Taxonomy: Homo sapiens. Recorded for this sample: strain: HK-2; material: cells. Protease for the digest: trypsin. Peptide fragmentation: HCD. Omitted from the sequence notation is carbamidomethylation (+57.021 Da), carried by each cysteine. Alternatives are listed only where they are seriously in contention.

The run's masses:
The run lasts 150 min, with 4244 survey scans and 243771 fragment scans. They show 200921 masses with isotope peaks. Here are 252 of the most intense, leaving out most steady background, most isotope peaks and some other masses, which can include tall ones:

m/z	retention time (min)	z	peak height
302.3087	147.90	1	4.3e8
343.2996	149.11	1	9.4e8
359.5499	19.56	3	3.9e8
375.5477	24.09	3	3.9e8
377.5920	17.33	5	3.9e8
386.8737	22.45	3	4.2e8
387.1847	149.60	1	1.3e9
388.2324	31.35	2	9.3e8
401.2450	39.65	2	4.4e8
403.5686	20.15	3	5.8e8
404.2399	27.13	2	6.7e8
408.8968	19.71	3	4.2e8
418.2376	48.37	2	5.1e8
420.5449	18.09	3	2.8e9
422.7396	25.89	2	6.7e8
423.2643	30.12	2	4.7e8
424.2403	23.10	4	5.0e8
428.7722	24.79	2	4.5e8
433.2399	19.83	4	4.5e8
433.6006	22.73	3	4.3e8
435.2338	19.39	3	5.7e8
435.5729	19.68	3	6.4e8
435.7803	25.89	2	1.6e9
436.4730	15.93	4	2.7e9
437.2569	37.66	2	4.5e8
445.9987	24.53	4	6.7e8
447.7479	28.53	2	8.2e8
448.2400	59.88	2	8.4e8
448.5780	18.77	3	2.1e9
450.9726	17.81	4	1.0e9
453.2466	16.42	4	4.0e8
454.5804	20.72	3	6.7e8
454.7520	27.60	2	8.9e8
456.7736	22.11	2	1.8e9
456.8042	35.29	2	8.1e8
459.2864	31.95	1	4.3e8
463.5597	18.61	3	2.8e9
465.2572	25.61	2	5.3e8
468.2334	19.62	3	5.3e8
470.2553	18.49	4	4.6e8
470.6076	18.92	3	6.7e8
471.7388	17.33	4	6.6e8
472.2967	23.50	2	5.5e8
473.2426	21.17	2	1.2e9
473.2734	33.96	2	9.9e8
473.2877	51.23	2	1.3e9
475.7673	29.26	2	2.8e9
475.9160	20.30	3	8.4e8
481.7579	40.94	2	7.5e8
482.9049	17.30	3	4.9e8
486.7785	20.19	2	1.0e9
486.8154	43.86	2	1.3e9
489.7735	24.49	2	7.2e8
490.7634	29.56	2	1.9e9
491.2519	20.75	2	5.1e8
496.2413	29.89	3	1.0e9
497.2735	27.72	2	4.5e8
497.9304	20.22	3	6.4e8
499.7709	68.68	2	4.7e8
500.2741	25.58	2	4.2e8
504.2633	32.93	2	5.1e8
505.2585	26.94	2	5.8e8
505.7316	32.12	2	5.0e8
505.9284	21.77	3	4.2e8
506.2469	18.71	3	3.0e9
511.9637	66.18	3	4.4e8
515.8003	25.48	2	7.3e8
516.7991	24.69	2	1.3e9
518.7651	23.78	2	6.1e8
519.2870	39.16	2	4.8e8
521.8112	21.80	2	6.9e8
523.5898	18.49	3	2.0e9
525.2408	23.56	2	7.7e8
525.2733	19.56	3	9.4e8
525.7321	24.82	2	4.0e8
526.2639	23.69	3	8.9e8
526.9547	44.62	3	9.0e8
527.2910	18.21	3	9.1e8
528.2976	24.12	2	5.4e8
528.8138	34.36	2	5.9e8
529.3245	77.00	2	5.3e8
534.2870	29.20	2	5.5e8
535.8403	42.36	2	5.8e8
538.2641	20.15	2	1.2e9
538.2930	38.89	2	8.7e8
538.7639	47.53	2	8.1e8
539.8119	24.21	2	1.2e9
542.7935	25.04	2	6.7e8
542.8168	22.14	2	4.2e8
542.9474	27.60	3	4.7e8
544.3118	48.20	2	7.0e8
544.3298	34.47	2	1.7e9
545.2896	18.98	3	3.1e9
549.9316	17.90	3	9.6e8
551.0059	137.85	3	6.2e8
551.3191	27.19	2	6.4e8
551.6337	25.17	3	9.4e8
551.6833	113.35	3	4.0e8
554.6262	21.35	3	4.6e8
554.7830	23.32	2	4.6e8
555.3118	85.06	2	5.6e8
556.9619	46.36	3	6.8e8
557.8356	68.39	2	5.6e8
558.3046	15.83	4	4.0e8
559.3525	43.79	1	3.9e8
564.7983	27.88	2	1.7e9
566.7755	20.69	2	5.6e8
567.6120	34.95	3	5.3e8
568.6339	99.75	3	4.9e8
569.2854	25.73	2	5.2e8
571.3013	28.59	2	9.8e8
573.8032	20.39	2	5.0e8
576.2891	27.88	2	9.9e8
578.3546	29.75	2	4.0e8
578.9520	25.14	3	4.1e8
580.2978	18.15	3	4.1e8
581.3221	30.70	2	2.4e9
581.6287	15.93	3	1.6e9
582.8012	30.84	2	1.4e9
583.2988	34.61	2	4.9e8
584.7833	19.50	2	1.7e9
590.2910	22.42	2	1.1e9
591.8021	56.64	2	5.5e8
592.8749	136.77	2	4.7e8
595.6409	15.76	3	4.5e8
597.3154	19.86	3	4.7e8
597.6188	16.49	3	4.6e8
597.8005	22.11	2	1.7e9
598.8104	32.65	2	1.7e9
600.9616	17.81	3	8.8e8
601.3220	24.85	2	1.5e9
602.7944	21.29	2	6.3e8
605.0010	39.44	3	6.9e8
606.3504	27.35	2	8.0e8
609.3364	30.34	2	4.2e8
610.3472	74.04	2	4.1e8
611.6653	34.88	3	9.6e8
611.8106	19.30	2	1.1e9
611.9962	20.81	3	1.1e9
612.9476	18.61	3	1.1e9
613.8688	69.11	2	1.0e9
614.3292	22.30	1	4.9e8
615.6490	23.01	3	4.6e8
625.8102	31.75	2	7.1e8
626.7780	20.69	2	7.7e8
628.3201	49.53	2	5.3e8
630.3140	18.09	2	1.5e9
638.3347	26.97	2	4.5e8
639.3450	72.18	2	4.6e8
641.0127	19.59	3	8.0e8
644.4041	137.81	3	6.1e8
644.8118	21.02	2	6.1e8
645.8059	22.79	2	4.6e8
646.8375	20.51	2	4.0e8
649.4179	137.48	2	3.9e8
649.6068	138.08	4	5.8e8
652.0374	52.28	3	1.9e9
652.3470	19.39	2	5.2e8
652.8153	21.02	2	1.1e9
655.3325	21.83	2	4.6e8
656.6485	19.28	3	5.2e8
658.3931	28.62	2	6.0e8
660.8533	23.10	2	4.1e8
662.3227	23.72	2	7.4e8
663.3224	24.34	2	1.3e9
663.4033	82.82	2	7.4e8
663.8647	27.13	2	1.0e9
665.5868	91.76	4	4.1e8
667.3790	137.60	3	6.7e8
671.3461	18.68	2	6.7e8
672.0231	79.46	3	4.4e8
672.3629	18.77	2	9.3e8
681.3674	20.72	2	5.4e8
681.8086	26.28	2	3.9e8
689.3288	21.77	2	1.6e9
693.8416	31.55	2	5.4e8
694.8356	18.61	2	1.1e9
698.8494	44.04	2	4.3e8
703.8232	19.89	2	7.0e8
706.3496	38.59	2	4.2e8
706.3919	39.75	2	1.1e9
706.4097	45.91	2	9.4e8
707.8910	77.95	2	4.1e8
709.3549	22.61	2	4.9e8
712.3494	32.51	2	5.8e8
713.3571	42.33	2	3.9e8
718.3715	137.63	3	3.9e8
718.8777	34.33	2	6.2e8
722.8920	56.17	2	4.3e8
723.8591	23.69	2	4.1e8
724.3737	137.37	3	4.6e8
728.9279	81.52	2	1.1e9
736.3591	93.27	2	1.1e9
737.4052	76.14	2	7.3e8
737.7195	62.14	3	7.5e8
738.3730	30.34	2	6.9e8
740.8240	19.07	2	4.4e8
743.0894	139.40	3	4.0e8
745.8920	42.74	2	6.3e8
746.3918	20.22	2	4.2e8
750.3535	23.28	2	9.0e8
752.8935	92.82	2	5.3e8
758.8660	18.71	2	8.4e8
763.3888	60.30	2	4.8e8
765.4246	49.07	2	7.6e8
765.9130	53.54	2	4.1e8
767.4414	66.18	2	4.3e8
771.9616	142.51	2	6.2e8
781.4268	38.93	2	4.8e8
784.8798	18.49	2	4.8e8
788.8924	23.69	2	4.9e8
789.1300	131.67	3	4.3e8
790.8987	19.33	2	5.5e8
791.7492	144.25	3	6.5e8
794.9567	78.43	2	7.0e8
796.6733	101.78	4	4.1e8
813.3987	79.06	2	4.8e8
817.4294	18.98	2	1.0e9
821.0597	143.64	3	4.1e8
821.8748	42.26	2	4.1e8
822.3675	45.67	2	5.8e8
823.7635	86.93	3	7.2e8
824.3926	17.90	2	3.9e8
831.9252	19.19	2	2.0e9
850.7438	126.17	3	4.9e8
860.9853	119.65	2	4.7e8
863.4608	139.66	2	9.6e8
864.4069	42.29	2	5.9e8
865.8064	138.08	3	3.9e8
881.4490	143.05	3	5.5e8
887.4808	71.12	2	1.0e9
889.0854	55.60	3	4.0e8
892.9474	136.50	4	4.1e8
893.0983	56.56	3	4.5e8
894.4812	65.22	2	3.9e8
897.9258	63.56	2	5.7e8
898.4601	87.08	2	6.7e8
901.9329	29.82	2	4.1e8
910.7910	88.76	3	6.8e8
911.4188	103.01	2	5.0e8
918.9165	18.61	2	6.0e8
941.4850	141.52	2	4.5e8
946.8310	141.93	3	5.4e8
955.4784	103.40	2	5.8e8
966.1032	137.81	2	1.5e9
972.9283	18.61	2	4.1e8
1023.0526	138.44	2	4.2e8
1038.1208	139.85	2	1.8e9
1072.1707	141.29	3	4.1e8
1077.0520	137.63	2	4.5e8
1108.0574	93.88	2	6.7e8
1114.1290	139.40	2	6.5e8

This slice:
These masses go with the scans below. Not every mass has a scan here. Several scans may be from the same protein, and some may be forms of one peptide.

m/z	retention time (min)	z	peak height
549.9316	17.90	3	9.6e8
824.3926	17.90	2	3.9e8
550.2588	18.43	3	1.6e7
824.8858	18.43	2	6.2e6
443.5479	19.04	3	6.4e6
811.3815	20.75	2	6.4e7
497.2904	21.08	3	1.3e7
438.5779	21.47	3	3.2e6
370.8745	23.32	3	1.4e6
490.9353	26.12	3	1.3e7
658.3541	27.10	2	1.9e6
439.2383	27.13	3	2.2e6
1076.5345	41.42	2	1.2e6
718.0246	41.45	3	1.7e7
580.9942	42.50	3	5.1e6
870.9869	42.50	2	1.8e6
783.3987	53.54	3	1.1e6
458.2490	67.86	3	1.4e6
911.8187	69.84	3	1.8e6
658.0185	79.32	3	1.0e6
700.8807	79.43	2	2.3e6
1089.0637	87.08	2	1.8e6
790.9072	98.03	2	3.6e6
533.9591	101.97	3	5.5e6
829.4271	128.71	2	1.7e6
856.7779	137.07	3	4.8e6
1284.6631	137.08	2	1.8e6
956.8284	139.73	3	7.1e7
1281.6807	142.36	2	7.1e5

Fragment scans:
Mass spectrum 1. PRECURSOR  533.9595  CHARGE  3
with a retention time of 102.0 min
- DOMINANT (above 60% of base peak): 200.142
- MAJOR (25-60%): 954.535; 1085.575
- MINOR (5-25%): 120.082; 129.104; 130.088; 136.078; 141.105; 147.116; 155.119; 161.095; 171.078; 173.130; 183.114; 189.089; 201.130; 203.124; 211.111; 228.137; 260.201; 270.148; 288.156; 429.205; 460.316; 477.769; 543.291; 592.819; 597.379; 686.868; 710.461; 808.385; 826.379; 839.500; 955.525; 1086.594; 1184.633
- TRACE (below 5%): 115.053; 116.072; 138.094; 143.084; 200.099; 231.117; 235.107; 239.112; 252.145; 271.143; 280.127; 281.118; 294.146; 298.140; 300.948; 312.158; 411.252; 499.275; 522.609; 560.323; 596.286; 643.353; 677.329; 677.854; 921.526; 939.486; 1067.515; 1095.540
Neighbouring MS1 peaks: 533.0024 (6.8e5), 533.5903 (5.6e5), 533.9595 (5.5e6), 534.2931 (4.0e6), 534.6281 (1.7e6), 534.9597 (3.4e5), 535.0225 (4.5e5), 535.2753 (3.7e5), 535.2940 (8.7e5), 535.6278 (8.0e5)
Labelled peaks: y(1) +K at 147.116 | y(2) +L at 260.201 | y(4) +TV at 460.316 | y(5) +H at 597.379 | y(6) +I at 710.461 | y(7) +E at 839.500 | y(8) +D at 954.535 | y(8)(2+) at 477.769 | y(9) +M at 1085.575 | y(9)(2+) at 543.291 | y(10) +V at 1184.633 | y(10)(2+) at 592.819 | y(11)(2+) +T at 643.353 | y(12)(2+) +S at 686.868 | b(2) +NL at 228.137 | y(1)-18 at 129.104 | y(1)-17 at 130.088 | y(7)-18(2+) at 411.252 | y(12)-18(2+) at 677.854 | b(2)-17 at 211.111 | b(3)-17 at 298.140 | a(2) at 200.142 | internal-ST-28 at 161.095 | internal-ST-18 at 171.078 | internal-ST at 189.089 | internal-VM-28 at 203.124 | internal-VM at 231.117 | internal-STV-18 at 270.148 | internal-STV at 288.156
First choice: NLSTVMDEIHTVLK
P(correct): 99%

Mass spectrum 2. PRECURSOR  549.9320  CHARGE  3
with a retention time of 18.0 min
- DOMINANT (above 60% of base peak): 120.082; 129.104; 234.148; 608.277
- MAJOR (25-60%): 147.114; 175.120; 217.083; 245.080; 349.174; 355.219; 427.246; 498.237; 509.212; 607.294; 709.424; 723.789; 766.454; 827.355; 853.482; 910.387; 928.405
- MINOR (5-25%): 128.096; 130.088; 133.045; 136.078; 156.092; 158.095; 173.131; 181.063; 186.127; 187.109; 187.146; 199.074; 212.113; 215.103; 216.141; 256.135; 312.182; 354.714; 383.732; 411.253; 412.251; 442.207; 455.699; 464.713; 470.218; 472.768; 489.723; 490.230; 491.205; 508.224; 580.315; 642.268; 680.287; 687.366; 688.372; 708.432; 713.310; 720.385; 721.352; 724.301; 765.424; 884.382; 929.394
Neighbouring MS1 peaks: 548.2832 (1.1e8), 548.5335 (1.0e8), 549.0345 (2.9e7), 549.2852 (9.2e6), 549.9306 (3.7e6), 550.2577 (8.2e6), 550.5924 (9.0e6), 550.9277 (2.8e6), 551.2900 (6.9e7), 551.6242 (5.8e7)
Labelled peaks: y(1) +K at 147.114 | y(2) +S at 234.148 | y(4) +CN at 508.224 | y(5) +V at 607.294 | y(6) +I at 720.385 | b(4) at 470.218 | b(6) +GD at 642.268 | b(7) +A at 713.310 | b(8) +N at 827.355 | b(9) +T at 928.405 | y(1)-18 at 129.104 | y(1)-17 at 130.088 | y(2)-18 at 216.141 | y(4)-17 at 491.205 | b(9)-18 at 910.387 | b(9)-18(2+) at 455.699 | imm F at 120.082 | imm C(cam) at 133.045
First choice: FNAHGDANTIVCNSK
P(correct): 99%

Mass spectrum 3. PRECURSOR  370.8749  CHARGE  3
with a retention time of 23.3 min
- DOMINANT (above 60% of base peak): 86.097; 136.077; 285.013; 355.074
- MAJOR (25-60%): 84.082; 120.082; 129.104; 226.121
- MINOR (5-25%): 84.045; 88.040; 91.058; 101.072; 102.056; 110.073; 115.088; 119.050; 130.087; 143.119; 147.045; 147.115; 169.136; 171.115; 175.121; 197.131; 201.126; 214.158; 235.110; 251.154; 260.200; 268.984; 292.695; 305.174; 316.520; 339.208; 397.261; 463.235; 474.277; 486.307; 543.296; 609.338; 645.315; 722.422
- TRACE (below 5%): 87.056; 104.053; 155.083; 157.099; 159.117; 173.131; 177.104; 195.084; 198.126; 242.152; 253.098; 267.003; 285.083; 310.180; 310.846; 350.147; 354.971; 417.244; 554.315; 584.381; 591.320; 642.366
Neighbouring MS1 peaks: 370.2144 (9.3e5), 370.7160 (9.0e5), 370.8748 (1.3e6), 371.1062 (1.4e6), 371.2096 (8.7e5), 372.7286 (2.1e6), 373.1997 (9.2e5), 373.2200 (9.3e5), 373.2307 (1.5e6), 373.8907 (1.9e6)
Labelled peaks: y(1) +K at 147.115 | y(2) +L at 260.200 | y(3) +H at 397.261 | y(5) +PD at 609.338 | y(5)(2+) at 305.174 | y(6) +I at 722.422 | y(8)(2+) +PQ at 474.277 | y(8)(3+) at 316.520 | y(1)-18 at 129.104 | y(1)-17 at 130.087 | internal-PQI at 339.208 | internal-PDH at 350.147 | internal-IPDH at 463.235 | imm Q-17 at 84.045 | imm K-17 at 84.082 | imm L/I at 86.097 | imm D at 88.040 | imm Q at 101.072 | imm H at 110.073 | imm Y at 136.077
First choice: YPQIPDHLK
P(correct): 90%

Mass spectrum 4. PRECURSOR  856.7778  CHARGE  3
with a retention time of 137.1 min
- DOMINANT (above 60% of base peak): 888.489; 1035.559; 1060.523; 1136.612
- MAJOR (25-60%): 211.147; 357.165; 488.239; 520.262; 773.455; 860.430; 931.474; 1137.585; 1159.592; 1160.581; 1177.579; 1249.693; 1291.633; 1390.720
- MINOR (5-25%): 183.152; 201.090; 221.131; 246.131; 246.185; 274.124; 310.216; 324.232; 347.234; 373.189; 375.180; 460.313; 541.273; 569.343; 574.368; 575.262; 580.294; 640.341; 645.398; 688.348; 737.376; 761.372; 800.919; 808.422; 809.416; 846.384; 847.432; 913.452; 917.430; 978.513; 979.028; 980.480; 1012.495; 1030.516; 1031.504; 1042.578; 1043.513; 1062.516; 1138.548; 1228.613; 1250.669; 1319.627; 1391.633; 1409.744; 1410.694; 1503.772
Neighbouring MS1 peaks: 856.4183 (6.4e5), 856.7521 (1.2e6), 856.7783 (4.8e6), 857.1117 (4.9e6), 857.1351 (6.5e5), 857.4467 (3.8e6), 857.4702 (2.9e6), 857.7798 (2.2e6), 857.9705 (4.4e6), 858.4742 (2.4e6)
Labelled peaks: y(2) +VK at 246.185 | y(3) +T at 347.234 | y(4) +L at 460.313 | y(5) +N at 574.368 | y(6) +A at 645.398 | y(7) +Q at 773.455 | y(8) +D at 888.489 | y(9) +F at 1035.559 | y(10) +T at 1136.612 | y(11) +I at 1249.693 | b(4) at 520.262 | b(7) +PGS at 761.372 | b(8) +V at 860.430 | b(9) +A at 931.474 | b(10) +E at 1060.523 | b(11) +V at 1159.592 | b(12) +C at 1319.627 | a(12) at 1291.633 | internal-PFQ at 373.189
First choice: FPFQPGSVAEVCITFDQANLTVK
P(correct): 98%

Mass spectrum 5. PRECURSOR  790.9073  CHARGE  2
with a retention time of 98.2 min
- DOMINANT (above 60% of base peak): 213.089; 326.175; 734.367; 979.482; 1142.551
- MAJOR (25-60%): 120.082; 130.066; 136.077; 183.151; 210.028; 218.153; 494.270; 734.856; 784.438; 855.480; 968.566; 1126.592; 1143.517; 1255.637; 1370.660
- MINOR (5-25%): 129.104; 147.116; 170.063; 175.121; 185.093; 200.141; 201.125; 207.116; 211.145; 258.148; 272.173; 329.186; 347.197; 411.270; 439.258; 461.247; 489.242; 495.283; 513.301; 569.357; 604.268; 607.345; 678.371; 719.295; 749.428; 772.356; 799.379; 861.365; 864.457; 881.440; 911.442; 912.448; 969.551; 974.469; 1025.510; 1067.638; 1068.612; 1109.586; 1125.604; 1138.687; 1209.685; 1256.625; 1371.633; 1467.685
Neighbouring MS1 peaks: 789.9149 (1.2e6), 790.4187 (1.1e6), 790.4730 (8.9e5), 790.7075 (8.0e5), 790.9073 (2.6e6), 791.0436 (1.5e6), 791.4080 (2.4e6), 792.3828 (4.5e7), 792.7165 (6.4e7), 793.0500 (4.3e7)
Labelled peaks: y(1) +K at 147.116 | y(2) +A at 218.153 | y(3) +E at 347.197 | y(4) +F at 494.270 | y(5) +I at 607.345 | y(7) +AA at 749.428 | y(8) +D at 864.457 | y(9) +D at 979.482 | y(10) +Y at 1142.551 | y(11) +L at 1255.637 | y(12) +D at 1370.660 | y(13)(2+) +P at 734.367 | b(2) +IP at 211.145 | b(3) +D at 326.175 | b(4) +L at 439.258 | b(9) at 974.469 | y(1)-18 at 129.104 | y(2)-18 at 200.141 | y(2)-17 at 201.125 | y(3)-18 at 329.186 | a(2) at 183.151 | internal-PD-28 at 185.093 | internal-PD at 213.089 | internal-AIFE at 461.247 | internal-PDLY at 489.242 | internal-PDLYD at 604.268 | internal-PDLYDD at 719.295 | imm F at 120.082 | imm Y at 136.077
First choice: IPDLYDDAAIFEAK
P(correct): 99%

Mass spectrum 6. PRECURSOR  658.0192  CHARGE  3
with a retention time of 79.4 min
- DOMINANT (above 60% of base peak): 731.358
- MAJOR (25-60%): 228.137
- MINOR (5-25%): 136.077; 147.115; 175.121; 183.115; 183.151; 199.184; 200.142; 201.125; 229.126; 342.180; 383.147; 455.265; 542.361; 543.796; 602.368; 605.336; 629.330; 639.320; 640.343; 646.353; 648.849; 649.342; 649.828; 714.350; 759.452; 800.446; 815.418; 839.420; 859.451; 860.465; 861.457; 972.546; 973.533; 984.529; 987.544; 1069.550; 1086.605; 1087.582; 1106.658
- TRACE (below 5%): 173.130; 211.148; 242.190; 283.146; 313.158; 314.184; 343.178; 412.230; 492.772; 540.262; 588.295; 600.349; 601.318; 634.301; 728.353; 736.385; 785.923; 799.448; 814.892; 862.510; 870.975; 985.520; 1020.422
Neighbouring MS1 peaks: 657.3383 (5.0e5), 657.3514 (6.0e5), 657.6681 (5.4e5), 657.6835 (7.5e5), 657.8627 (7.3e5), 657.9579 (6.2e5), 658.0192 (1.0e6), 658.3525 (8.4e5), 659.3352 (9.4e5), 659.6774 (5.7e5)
Labelled peaks: y(1) +R at 175.121 | y(5) at 634.301 | y(6) +P at 731.358 | y(7) +K at 859.451 | y(8) +L at 972.546 | y(9)(2+) +N at 543.796 | y(13)(2+) at 736.385 | y(14)(2+) +V at 785.923 | y(16)(2+) +GL at 870.975 | y(9)-17 at 1069.550 | y(11)-17(2+) at 648.849 | internal-NLN at 342.180 | internal-NLNL at 455.265
First choice: ACGLVASNLNLKPGECLR
P(correct): 99%

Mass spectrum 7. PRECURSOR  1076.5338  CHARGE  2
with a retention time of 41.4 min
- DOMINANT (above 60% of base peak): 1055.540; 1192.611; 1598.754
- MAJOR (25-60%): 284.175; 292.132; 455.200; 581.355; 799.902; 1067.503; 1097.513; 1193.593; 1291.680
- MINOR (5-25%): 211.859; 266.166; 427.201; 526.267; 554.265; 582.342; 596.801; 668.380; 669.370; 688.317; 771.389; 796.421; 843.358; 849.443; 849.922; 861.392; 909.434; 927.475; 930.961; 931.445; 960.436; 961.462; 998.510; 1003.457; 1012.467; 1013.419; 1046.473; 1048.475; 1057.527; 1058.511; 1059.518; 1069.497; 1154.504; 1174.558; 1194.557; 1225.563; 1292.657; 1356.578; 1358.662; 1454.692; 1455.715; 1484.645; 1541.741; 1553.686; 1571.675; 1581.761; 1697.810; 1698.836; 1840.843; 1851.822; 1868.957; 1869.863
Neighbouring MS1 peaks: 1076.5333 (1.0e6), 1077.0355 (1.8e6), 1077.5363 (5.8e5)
Labelled peaks: y(2) +HK at 284.175 | y(6) at 668.380 | y(7) +Q at 796.421 | y(8) +M at 927.475 | y(9) +A at 998.510 | y(10) +G at 1055.540 | y(11) +H at 1192.611 | y(11)(2+) at 596.801 | y(12) +V at 1291.680 | y(13) +Y at 1454.692 | y(14) +S at 1541.741 | y(14)(2+) at 771.389 | y(15) +G at 1598.754 | y(15)(2+) at 799.902 | y(16) +V at 1697.810 | y(17)(2+) +Y at 930.961 | b(3) +SGF at 292.132 | b(4) +Y at 455.200 | b(5) +V at 554.265 | b(8) +GSY at 861.392 | b(9) +V at 960.436 | b(10) +H at 1097.513 | b(11) +G at 1154.504 | b(12) +A at 1225.563 | b(13) +M at 1356.578 | b(14) +Q at 1484.645 | b(15) +S at 1571.675 | b(19)(2+) at 1003.457 | y(11)-18 at 1174.558 | y(15)-17 at 1581.761 | b(8)-18 at 843.358 | b(15)-18 at 1553.686 | b(18)-17 at 1851.822 | a(4) at 427.201 | a(5) at 526.267 | p-18(2+) at 1067.503
First choice: SGFYVGSYVHGAMQSPSLHK
P(correct): 99%

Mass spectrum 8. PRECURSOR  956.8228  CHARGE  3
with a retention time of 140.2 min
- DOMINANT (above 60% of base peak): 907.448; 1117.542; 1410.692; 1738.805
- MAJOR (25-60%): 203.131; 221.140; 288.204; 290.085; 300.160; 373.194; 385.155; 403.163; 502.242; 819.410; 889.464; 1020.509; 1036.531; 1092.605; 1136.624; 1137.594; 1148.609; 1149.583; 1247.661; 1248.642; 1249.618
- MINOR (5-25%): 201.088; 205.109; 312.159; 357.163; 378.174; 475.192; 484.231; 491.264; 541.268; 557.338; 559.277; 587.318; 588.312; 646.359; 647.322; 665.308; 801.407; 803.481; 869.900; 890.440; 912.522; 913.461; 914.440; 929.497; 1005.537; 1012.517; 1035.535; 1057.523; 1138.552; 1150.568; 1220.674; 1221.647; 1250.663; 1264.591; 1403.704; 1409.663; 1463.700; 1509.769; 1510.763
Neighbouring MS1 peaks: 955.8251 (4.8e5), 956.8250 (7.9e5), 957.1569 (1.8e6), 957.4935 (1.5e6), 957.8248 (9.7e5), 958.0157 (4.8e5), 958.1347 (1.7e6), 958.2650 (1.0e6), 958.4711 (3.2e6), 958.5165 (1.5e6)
Labelled peaks: y(8) at 889.464 | y(9) +F at 1036.531 | y(10) +T at 1137.594 | y(11) +I at 1250.663 | y(12) +C at 1410.692 | y(13) +V at 1509.769 | b(2) +EA at 201.088 | b(3) +V at 300.160 | b(7) at 819.410 | y(5)-18 at 557.338 | b(7)-18 at 801.407 | internal-VCI at 373.194 | internal-VFPF at 491.264 | y(13) iso1 at 1510.763
First choice: EAVFPFQPGSVAEVCITFDQAN(+0.98)LTVK
P(correct): 75%
Close rivals: EAVFPFQPGSVAEVCITFDQ(+0.98)ANLTVK - 10%
Localization is not certain.

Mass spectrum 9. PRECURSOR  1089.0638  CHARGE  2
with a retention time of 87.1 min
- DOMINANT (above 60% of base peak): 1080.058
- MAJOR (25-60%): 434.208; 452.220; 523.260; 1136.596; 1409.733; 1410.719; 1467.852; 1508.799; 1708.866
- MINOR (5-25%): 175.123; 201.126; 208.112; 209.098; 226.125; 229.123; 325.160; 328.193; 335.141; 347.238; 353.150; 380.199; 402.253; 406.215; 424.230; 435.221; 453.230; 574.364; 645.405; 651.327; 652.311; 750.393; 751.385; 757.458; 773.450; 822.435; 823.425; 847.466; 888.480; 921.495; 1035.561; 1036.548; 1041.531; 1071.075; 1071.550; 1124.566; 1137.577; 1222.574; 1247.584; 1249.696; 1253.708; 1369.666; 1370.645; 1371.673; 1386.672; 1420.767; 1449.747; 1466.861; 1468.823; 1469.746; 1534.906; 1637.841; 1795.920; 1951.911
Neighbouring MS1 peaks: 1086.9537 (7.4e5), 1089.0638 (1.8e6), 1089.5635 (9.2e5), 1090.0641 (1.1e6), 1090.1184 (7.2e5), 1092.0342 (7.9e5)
Relative to scan 4, this peptide measures about 391.20 Da lighter. Recurring here: scan 4's y(3), y(5), y(6), y(7), y(8), y(9), y(10) and y(11).
Labelled peaks: y(3) +TVK at 347.238 | y(5) +NL at 574.364 | y(6) +A at 645.405 | y(7) +Q at 773.450 | y(8) +D at 888.480 | y(9) +F at 1035.561 | y(10) +T at 1136.596 | y(11) +I at 1249.696 | y(12) +C at 1409.733 | y(13) +V at 1508.799 | y(14) +E at 1637.841 | y(15) +A at 1708.866 | b(2) +QP at 226.125 | b(10) at 1041.531 | b(2)-18 at 208.112 | b(2)-17 at 209.098 | b(4)-17 at 353.150 | b(5)-17 at 452.220 | b(6)-17 at 523.260 | b(7)-18 at 651.327 | b(7)-17 at 652.311 | b(8)-18 at 750.393 | b(8)-17 at 751.385 | b(11)-18 at 1124.566 | b(13)-18 at 1386.672 | p-18(2+) at 1080.058 | internal-TV at 201.126 | internal-EV at 229.123
First choice: QPGSVAEVCITFDQANLTVK
P(correct): 99%

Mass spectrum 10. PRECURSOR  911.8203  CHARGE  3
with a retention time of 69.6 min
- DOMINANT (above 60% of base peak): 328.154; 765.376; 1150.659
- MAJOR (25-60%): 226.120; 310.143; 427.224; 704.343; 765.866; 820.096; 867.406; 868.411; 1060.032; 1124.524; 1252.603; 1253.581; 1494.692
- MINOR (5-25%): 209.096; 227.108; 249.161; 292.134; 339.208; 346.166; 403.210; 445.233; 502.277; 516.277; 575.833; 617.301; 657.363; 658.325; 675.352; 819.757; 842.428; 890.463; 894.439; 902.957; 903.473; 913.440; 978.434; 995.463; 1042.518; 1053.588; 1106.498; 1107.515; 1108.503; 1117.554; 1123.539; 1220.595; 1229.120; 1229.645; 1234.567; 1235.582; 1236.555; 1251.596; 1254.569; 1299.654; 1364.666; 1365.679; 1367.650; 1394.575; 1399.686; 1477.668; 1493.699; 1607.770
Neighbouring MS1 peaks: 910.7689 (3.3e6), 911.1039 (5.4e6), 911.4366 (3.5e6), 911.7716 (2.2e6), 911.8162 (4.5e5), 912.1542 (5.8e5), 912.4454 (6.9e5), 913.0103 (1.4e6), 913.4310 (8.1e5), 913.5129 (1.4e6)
Labelled peaks: y(8) at 913.440 | y(12) at 1399.686 | y(18)(2+) at 1060.032 | y(21)(2+) +PQI at 1229.120 | y(21)(3+) at 819.757 | y(21)-17(2+) at 1220.595 | a(2) at 249.161 | y(21)(3+) iso1 at 820.096
First choice: IYPQIPDHLKEPFLEATDNSHLR
P(correct): 60%

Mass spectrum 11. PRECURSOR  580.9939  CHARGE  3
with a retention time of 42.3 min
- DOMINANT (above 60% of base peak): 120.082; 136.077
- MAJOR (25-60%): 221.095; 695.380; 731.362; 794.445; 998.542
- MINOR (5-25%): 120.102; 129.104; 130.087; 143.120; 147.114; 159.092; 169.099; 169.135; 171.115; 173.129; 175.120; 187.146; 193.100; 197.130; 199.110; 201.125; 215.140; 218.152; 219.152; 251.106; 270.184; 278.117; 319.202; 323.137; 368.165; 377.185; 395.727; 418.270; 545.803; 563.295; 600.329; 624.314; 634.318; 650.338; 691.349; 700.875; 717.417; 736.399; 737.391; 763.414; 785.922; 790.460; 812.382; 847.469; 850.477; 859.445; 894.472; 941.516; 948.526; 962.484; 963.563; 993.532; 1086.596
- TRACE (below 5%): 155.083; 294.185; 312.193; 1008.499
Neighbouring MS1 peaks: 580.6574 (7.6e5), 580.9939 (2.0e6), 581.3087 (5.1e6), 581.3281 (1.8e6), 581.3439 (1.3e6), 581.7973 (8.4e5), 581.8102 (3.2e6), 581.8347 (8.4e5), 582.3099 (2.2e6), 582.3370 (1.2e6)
Relative to scan 6, the neutral mass is about 231.08 Da lighter. Shared peaks include scan 6's y(1), y(6), y(7), y(13)(2+) and y(14)(2+).
Labelled peaks: y(1) +R at 175.120 | y(6) at 731.362 | y(7) +K at 859.445 | y(9) +NL at 1086.596 | y(10)(2+) +L at 600.329 | y(12)(2+) +SN at 700.875 | y(13)(2+) +A at 736.399 | y(14)(2+) +V at 785.922 | b(2) +GL at 171.115 | b(3) +V at 270.184 | a(2) at 143.120
First choice: GLVASNLNLKPGECLR
P(correct): 90%

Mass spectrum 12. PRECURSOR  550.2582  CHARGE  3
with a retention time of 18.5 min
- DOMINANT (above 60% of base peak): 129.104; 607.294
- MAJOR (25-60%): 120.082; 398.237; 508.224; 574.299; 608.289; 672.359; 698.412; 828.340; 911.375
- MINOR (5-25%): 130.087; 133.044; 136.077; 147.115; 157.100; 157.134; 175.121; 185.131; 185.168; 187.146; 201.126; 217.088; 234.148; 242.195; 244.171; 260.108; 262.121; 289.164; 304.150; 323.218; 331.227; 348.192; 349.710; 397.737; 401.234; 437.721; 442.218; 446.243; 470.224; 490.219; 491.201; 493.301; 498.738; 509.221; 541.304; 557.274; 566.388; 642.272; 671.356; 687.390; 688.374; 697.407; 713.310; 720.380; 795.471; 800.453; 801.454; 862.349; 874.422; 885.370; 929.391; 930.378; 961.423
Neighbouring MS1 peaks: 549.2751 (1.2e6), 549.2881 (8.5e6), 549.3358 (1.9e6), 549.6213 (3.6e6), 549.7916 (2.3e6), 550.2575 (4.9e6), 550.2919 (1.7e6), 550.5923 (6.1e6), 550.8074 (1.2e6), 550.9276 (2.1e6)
Compared with scan 2, this peptide measures about 0.98 Da heavier. Shared peaks include scan 2's b(4), b(6), b(7), y(1), y(2), y(4), y(5) and y(6). Shifted by that mass: scan 2's b(8) to 828.340, b(9) to 929.391.
Labelled peaks: y(1) +K at 147.115 | y(2) +S at 234.148 | y(3) +N at 348.192 | y(4) +C at 508.224 | y(5) +V at 607.294 | y(5)(2+) at 304.150 | y(6) +I at 720.380 | b(2) +FN at 262.121 | b(4) +AH at 470.224 | b(6) +GD at 642.272 | b(7) +A at 713.310 | b(8) +N(+0.98) at 828.340 | b(9) +T at 929.391 | y(1)-18 at 129.104 | y(1)-17 at 130.087 | y(4)-18 at 490.219 | y(4)-17 at 491.201 | b(9)-18 at 911.375 | imm F at 120.082 | imm C(cam) at 133.044
First choice: FNAHGDAN(+0.98)TIVCNSK
P(correct): 99%

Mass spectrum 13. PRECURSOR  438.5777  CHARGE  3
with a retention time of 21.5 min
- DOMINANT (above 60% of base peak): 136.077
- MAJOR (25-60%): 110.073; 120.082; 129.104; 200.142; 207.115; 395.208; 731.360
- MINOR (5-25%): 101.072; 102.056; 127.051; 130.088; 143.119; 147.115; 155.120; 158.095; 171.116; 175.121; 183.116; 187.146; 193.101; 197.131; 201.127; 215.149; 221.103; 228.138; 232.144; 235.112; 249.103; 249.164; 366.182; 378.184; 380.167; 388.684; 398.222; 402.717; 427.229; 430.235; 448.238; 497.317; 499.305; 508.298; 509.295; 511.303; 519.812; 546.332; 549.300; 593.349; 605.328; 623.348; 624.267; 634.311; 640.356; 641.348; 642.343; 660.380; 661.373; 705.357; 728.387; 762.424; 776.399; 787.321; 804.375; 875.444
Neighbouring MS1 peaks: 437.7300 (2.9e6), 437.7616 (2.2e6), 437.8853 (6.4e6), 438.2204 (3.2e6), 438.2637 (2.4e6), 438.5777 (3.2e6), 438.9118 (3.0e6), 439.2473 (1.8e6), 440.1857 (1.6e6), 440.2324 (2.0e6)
Against scan 6, the neutral mass is about 658.32 Da lighter. Shared peaks include scan 6's y(1), y(5) and y(6).
Labelled peaks: y(1) +R at 175.121 | y(3) +CL at 448.238 | y(5) +GE at 634.311 | y(6) +P at 731.360 | y(6)(2+) at 366.182 | y(7)(2+) +K at 430.235 | b(2) +NL at 228.138 | y(1)-17 at 158.095 | a(2) at 200.142 | imm E at 102.056
First choice: NLNLKPGECLR
P(correct): 65%

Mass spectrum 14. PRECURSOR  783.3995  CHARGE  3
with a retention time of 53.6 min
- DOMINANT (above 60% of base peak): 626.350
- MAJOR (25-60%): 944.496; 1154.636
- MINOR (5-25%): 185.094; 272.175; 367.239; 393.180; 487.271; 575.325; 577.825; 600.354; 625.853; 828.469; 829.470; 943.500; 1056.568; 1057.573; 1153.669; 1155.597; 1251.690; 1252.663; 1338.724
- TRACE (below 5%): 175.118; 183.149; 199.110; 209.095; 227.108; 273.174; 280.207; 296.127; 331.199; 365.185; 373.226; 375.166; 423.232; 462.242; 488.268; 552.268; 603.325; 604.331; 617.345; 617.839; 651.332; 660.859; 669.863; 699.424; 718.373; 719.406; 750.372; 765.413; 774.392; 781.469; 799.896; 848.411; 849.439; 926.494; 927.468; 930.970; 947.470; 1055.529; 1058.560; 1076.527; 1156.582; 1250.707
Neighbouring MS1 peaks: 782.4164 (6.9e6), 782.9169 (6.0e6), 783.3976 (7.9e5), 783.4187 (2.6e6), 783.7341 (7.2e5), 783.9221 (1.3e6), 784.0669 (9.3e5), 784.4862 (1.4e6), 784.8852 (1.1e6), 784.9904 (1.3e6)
Compared with scan 7, this peptide measures about 196.12 Da heavier. The peaks in common include that scan's y(8), y(10), y(15)(2+) and y(17)(2+). Moved by the same mass: that scan's b(5) to 750.372 (b(7) here), b(9) to 1156.582 (b(11) here).
Labelled peaks: y(8) at 927.468 | y(10) +GA at 1055.529 | y(15)(2+) at 799.896 | y(16)(2+) +V at 849.439 | y(17)(2+) +Y at 930.970 | y(20)(2+) +SGF at 1076.527 | b(7) at 750.372 | b(11) at 1156.582
First choice: VPSGFYVGSYVHGAMQSPSLHK
P(correct): 90%

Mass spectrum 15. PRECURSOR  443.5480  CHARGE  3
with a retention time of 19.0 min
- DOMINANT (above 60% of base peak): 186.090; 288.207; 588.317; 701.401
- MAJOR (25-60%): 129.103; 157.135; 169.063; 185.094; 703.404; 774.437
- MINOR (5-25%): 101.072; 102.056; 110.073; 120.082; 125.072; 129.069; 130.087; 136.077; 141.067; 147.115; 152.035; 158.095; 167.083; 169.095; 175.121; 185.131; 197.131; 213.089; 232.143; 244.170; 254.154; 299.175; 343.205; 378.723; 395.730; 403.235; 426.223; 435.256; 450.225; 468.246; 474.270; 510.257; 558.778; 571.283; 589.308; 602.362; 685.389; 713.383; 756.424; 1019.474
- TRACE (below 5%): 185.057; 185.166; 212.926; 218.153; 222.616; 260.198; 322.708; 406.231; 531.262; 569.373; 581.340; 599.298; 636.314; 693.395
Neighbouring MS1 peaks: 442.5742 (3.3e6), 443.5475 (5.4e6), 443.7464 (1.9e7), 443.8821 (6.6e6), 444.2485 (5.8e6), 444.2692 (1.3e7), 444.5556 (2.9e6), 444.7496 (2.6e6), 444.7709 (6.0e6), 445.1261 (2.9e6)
Labelled peaks: y(1) +K at 147.115 | y(2) +A at 218.153 | y(4) +YS at 468.246 | y(5) +L at 581.340 | y(9) at 1019.474 | y(9)(2+) at 510.257 | y(10)(2+) +P at 558.778 | b(2) +DP at 213.089 | y(1)-18 at 129.103 | y(1)-17 at 130.087 | a(2) at 185.094 | imm H at 110.073 | imm Y at 136.077
First choice: DPPDADHLYSAK
P(correct): 85%

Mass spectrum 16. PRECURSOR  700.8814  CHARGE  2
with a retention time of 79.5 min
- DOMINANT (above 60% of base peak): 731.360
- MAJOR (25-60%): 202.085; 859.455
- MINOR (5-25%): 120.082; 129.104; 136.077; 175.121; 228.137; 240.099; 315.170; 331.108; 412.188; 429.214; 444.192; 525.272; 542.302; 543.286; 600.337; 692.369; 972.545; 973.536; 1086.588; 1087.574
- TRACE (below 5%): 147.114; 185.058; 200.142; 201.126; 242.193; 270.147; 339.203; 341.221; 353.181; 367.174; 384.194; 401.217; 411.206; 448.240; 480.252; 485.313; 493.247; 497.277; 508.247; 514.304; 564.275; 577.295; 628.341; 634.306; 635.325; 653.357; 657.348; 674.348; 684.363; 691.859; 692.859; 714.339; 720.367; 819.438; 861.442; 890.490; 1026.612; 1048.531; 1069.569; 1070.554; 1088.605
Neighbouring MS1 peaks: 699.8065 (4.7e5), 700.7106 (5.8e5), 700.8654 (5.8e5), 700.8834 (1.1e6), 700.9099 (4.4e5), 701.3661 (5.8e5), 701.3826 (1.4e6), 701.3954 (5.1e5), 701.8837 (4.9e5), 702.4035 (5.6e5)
Against scan 11, this peptide measures about 340.21 Da lighter. The peaks in common include that scan's y(1), y(6), y(7), y(9) and y(10)(2+).
Labelled peaks: y(1) +R at 175.121 | y(3) +CL at 448.240 | y(5) +GE at 634.306 | y(6) +P at 731.360 | y(7) +K at 859.455 | y(8) +L at 972.545 | y(9) +N at 1086.588 | y(10)(2+) +L at 600.337 | b(2) +SN at 202.085 | b(3) +L at 315.170 | b(4) +N at 429.214 | b(5) +L at 542.302 | y(6)-17 at 714.339 | y(9)-17 at 1069.569 | b(2)-17 at 185.058 | b(4)-18 at 411.206 | b(4)-17 at 412.188 | b(5)-17 at 525.272 | a(4) at 401.217 | a(5) at 514.304 | p-17(2+) at 692.369 | internal-NL-28 at 200.142 | internal-NL at 228.137 | internal-LNL at 341.221
First choice: SNLNLKPGECLR
P(correct): 99%

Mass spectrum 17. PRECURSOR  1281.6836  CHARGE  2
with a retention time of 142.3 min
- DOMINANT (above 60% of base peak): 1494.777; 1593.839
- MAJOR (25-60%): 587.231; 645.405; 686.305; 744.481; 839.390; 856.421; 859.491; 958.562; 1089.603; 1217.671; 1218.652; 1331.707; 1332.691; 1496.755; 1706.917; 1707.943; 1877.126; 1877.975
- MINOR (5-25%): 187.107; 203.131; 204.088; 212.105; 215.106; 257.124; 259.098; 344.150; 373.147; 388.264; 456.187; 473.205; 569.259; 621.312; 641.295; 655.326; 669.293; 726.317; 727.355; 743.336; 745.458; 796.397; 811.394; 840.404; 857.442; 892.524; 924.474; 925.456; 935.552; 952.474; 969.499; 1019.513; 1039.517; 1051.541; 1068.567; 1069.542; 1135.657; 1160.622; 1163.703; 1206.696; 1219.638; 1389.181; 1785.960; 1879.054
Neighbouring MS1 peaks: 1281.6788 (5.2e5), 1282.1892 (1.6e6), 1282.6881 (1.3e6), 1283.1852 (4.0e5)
Labelled peaks: y(3) +LQK at 388.264 | y(6) +GSL at 645.405 | y(7) +V at 744.481 | y(8) +D at 859.491 | y(9) +V at 958.562 | y(10) +M at 1089.603 | y(11) +A at 1160.622 | y(12) +G at 1217.671 | y(13) +N at 1331.707 | y(14) +Y at 1494.777 | y(15) +V at 1593.839 | y(16) +I at 1706.917 | b(2) +DV at 215.106 | b(3) +E at 344.150 | b(5) +EN at 587.231 | b(6) +V at 686.305 | b(7) +G at 743.336 | b(8) +L at 856.421 | b(9) +I at 969.499 | b(10) +V at 1068.567 | b(8)-17 at 839.390 | b(9)-17 at 952.474 | b(10)-17 at 1051.541 | a(2) at 187.107
First choice: DVEENVGLIVYNGAMVDVGSLLQK
P(correct): 99%

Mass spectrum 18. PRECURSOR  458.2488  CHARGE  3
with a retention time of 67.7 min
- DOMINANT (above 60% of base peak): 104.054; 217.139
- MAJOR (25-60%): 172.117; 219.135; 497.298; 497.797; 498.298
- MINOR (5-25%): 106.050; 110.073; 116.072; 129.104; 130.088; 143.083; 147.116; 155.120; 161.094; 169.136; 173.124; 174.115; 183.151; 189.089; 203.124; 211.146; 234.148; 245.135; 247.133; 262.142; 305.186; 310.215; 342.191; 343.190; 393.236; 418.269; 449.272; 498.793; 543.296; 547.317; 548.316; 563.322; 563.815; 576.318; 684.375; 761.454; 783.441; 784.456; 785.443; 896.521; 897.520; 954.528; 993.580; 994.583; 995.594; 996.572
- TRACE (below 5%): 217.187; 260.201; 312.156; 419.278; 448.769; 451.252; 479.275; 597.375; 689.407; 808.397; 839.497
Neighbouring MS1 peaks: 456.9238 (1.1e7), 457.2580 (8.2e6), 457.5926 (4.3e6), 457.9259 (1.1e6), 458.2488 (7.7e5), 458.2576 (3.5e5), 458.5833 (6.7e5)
Against scan 1, the neutral mass is about 227.13 Da lighter. The peaks in common include scan 1's y(1), y(2), y(5), y(7), y(8) and y(9)(2+).
Labelled peaks: y(1) +K at 147.116 | y(2) +L at 260.201 | y(5) +HTV at 597.375 | y(7) +EI at 839.497 | y(8) +D at 954.528 | y(9)(2+) +M at 543.296 | b(2) +ST at 189.089 | y(1)-18 at 129.104 | y(1)-17 at 130.088 | a(2) at 161.094 | imm M at 104.054 | imm H at 110.073
First choice: STVMDEIHTVLK
P(correct): 90%

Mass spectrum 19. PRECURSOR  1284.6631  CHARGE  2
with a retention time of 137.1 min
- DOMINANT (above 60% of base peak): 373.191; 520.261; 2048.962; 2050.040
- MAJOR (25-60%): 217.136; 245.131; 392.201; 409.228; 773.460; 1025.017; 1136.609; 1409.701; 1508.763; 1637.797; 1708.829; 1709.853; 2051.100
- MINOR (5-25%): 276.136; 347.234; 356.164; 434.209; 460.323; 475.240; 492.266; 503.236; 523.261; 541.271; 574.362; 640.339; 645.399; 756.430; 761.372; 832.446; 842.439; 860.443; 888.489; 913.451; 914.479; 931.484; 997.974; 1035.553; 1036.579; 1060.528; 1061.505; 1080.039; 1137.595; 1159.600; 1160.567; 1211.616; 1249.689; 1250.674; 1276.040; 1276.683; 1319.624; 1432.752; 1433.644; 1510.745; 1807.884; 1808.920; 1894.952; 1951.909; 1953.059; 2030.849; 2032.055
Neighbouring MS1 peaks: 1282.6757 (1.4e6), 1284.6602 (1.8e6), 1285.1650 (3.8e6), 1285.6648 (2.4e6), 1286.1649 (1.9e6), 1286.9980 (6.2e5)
The same neutral mass as scan 4, at another charge and at about the same time. Shared peaks include scan 4's y(4), y(5), y(6), y(7), y(8), y(9), y(10) and y(11).
Labelled peaks: y(3) +TVK at 347.234 | y(4) +L at 460.323 | y(5) +N at 574.362 | y(6) +A at 645.399 | y(7) +Q at 773.460 | y(8) +D at 888.489 | y(9) +F at 1035.553 | y(10) +T at 1136.609 | y(11) +I at 1249.689 | y(12) +C at 1409.701 | y(13) +V at 1508.763 | y(17) at 1894.952 | y(19)(2+) +PG at 1025.017 | b(2) +FP at 245.131 | b(3) +F at 392.201 | b(4) +Q at 520.261 | b(7) +PGS at 761.372 | b(8) +V at 860.443 | b(9) +A at 931.484 | b(10) +E at 1060.528 | b(11) +V at 1159.600 | b(12) +C at 1319.624 | y(7)-17 at 756.430 | y(19)-17 at 2032.055 | y(20)-18(2+) at 1080.039 | b(4)-17 at 503.236 | b(8)-18 at 842.439 | b(9)-18 at 913.451 | a(2) at 217.136 | a(4) at 492.266 | a(8) at 832.446 | internal-FQ at 276.136 | internal-PFQ at 373.191 | internal-PGSVAE at 541.271
First choice: FPFQPGSVAEVCITFDQANLTVK
P(correct): 99%

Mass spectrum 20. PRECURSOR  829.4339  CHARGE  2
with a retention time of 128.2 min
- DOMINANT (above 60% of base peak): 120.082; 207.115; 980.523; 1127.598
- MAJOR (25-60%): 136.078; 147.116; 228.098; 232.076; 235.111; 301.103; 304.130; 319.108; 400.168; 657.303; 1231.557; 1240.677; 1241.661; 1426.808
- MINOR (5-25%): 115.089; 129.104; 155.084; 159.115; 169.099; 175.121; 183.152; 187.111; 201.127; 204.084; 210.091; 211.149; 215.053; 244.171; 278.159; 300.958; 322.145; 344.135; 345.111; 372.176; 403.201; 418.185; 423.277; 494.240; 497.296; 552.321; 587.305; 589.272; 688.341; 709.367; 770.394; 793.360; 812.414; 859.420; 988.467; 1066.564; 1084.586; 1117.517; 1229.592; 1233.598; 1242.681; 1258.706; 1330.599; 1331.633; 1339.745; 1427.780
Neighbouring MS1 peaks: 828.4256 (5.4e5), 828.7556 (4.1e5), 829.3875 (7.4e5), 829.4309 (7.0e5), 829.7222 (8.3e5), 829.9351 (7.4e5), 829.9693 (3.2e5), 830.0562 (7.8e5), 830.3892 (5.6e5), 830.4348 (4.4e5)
Labelled peaks: y(1) +K at 147.116 | y(2) +M at 278.159 | y(4) +SE at 494.240 | y(5) +Y at 657.303 | y(6) +I at 770.394 | y(8) +PL at 980.523 | y(9) +F at 1127.598 | y(10) +I at 1240.677 | y(11) +V at 1339.745 | y(12) +S at 1426.808 | b(2) +AC at 232.076 | b(3) +S at 319.108 | b(4) +V at 418.185 | y(1)-18 at 129.104 | b(3)-18 at 301.103 | b(4)-18 at 400.168 | a(2) at 204.084 | imm F at 120.082 | imm Y at 136.078
First choice: ACSVIFPLIYSEMK
P(correct): 99%

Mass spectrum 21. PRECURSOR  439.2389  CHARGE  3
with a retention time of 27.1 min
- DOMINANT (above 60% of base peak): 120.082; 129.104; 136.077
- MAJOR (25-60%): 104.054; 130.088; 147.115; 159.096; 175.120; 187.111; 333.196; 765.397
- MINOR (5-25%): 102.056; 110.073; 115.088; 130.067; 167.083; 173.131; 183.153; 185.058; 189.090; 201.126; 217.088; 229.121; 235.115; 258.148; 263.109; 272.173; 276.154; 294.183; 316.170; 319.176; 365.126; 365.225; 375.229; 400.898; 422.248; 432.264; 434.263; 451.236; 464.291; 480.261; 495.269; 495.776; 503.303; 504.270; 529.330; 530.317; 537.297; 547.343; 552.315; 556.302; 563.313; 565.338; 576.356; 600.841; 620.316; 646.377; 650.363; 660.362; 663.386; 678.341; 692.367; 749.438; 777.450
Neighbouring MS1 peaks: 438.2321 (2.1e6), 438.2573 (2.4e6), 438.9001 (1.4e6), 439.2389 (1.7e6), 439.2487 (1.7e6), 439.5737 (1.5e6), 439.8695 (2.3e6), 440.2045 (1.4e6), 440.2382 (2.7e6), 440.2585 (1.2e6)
Labelled peaks: y(1) +K at 147.115 | y(2) +F at 294.183 | y(3) +A at 365.225 | y(4) +V at 464.291 | y(5) +T at 565.338 | b(2) +HP at 235.115 | b(7) at 620.316 | y(1)-18 at 129.104 | y(1)-17 at 130.088 | imm M at 104.054 | imm H at 110.073 | imm F at 120.082
First choice: HPLTGGGMTVAFK
P(correct): 99%

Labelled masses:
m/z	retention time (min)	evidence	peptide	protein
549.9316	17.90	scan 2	FNAHGDANTIVCNSK	LGALS1
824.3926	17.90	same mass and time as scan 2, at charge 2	FNAHGDANTIVCNSK	LGALS1
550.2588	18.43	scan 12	FNAHGDAN(+0.98)TIVCNSK	LGALS1
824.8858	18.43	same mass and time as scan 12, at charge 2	FNAHGDAN(+0.98)TIVCNSK	LGALS1
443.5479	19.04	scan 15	DPPDADHLYSAK	CCAR1
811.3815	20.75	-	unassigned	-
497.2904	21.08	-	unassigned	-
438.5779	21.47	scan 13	NLNLKPGECLR (uncertain)	LGALS1, if the peptide is right
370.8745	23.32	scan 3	YPQIPDHLK	SQLE
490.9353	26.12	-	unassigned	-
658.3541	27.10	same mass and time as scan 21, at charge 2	HPLTGGGMTVAFK	SQLE
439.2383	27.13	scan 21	HPLTGGGMTVAFK	SQLE
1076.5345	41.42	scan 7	SGFYVGSYVHGAMQSPSLHK	TSFM
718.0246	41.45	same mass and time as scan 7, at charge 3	SGFYVGSYVHGAMQSPSLHK	TSFM
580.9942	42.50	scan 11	GLVASNLNLKPGECLR	LGALS1
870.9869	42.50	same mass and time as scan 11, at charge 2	GLVASNLNLKPGECLR	LGALS1
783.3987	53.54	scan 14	VPSGFYVGSYVHGAMQSPSLHK	TSFM
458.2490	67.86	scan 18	STVMDEIHTVLK	CCAR1
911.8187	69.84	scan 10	IYPQIPDHLKEPFLEATDNSHLR (uncertain)	SQLE, if the peptide is right
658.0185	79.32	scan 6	ACGLVASNLNLKPGECLR	LGALS1
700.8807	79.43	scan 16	SNLNLKPGECLR	LGALS1
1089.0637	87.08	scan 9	QPGSVAEVCITFDQANLTVK	LGALS1
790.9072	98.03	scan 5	IPDLYDDAAIFEAK	SQLE
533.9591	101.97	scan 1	NLSTVMDEIHTVLK	CCAR1
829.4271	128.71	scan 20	ACSVIFPLIYSEMK	SQLE
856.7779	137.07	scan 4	FPFQPGSVAEVCITFDQANLTVK	LGALS1
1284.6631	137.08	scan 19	FPFQPGSVAEVCITFDQANLTVK	LGALS1
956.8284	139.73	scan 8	EAVFPFQPGSVAEVCITFDQAN(+0.98)LTVK (site uncertain)	LGALS1
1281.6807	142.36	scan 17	DVEENVGLIVYNGAMVDVGSLLQK	CCAR1

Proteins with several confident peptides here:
- Scans 1, 15, 17 and 18: 4 peptides of Cell division cycle and apoptosis regulator protein 1 (CCAR1, Q8IX12). These scans cover residues 437-448, 1017-1040 and 1117-1130 of its 1150 residues.
- Scans 2, 4, 6, 8, 9, 11, 12, 16 and 19: 7 peptides of Galectin-1 (LGALS1, P09382). These scans cover residues 2-19, 50-64 and 75-100 of its 135 residues. Scan 13 may belong here too.
- Scans 3, 5, 20 and 21: 4 peptides of Squalene monooxygenase (SQLE, Q14534). These scans cover residues 365-373, 414-426, 438-451 and 557-570 of its 574 residues. Scan 10 may belong here too.
- Scans 7 and 14: 2 peptides of Elongation factor Ts, mitochondrial (TSFM, P43897). These scans cover residues 207-228 of its 325 residues.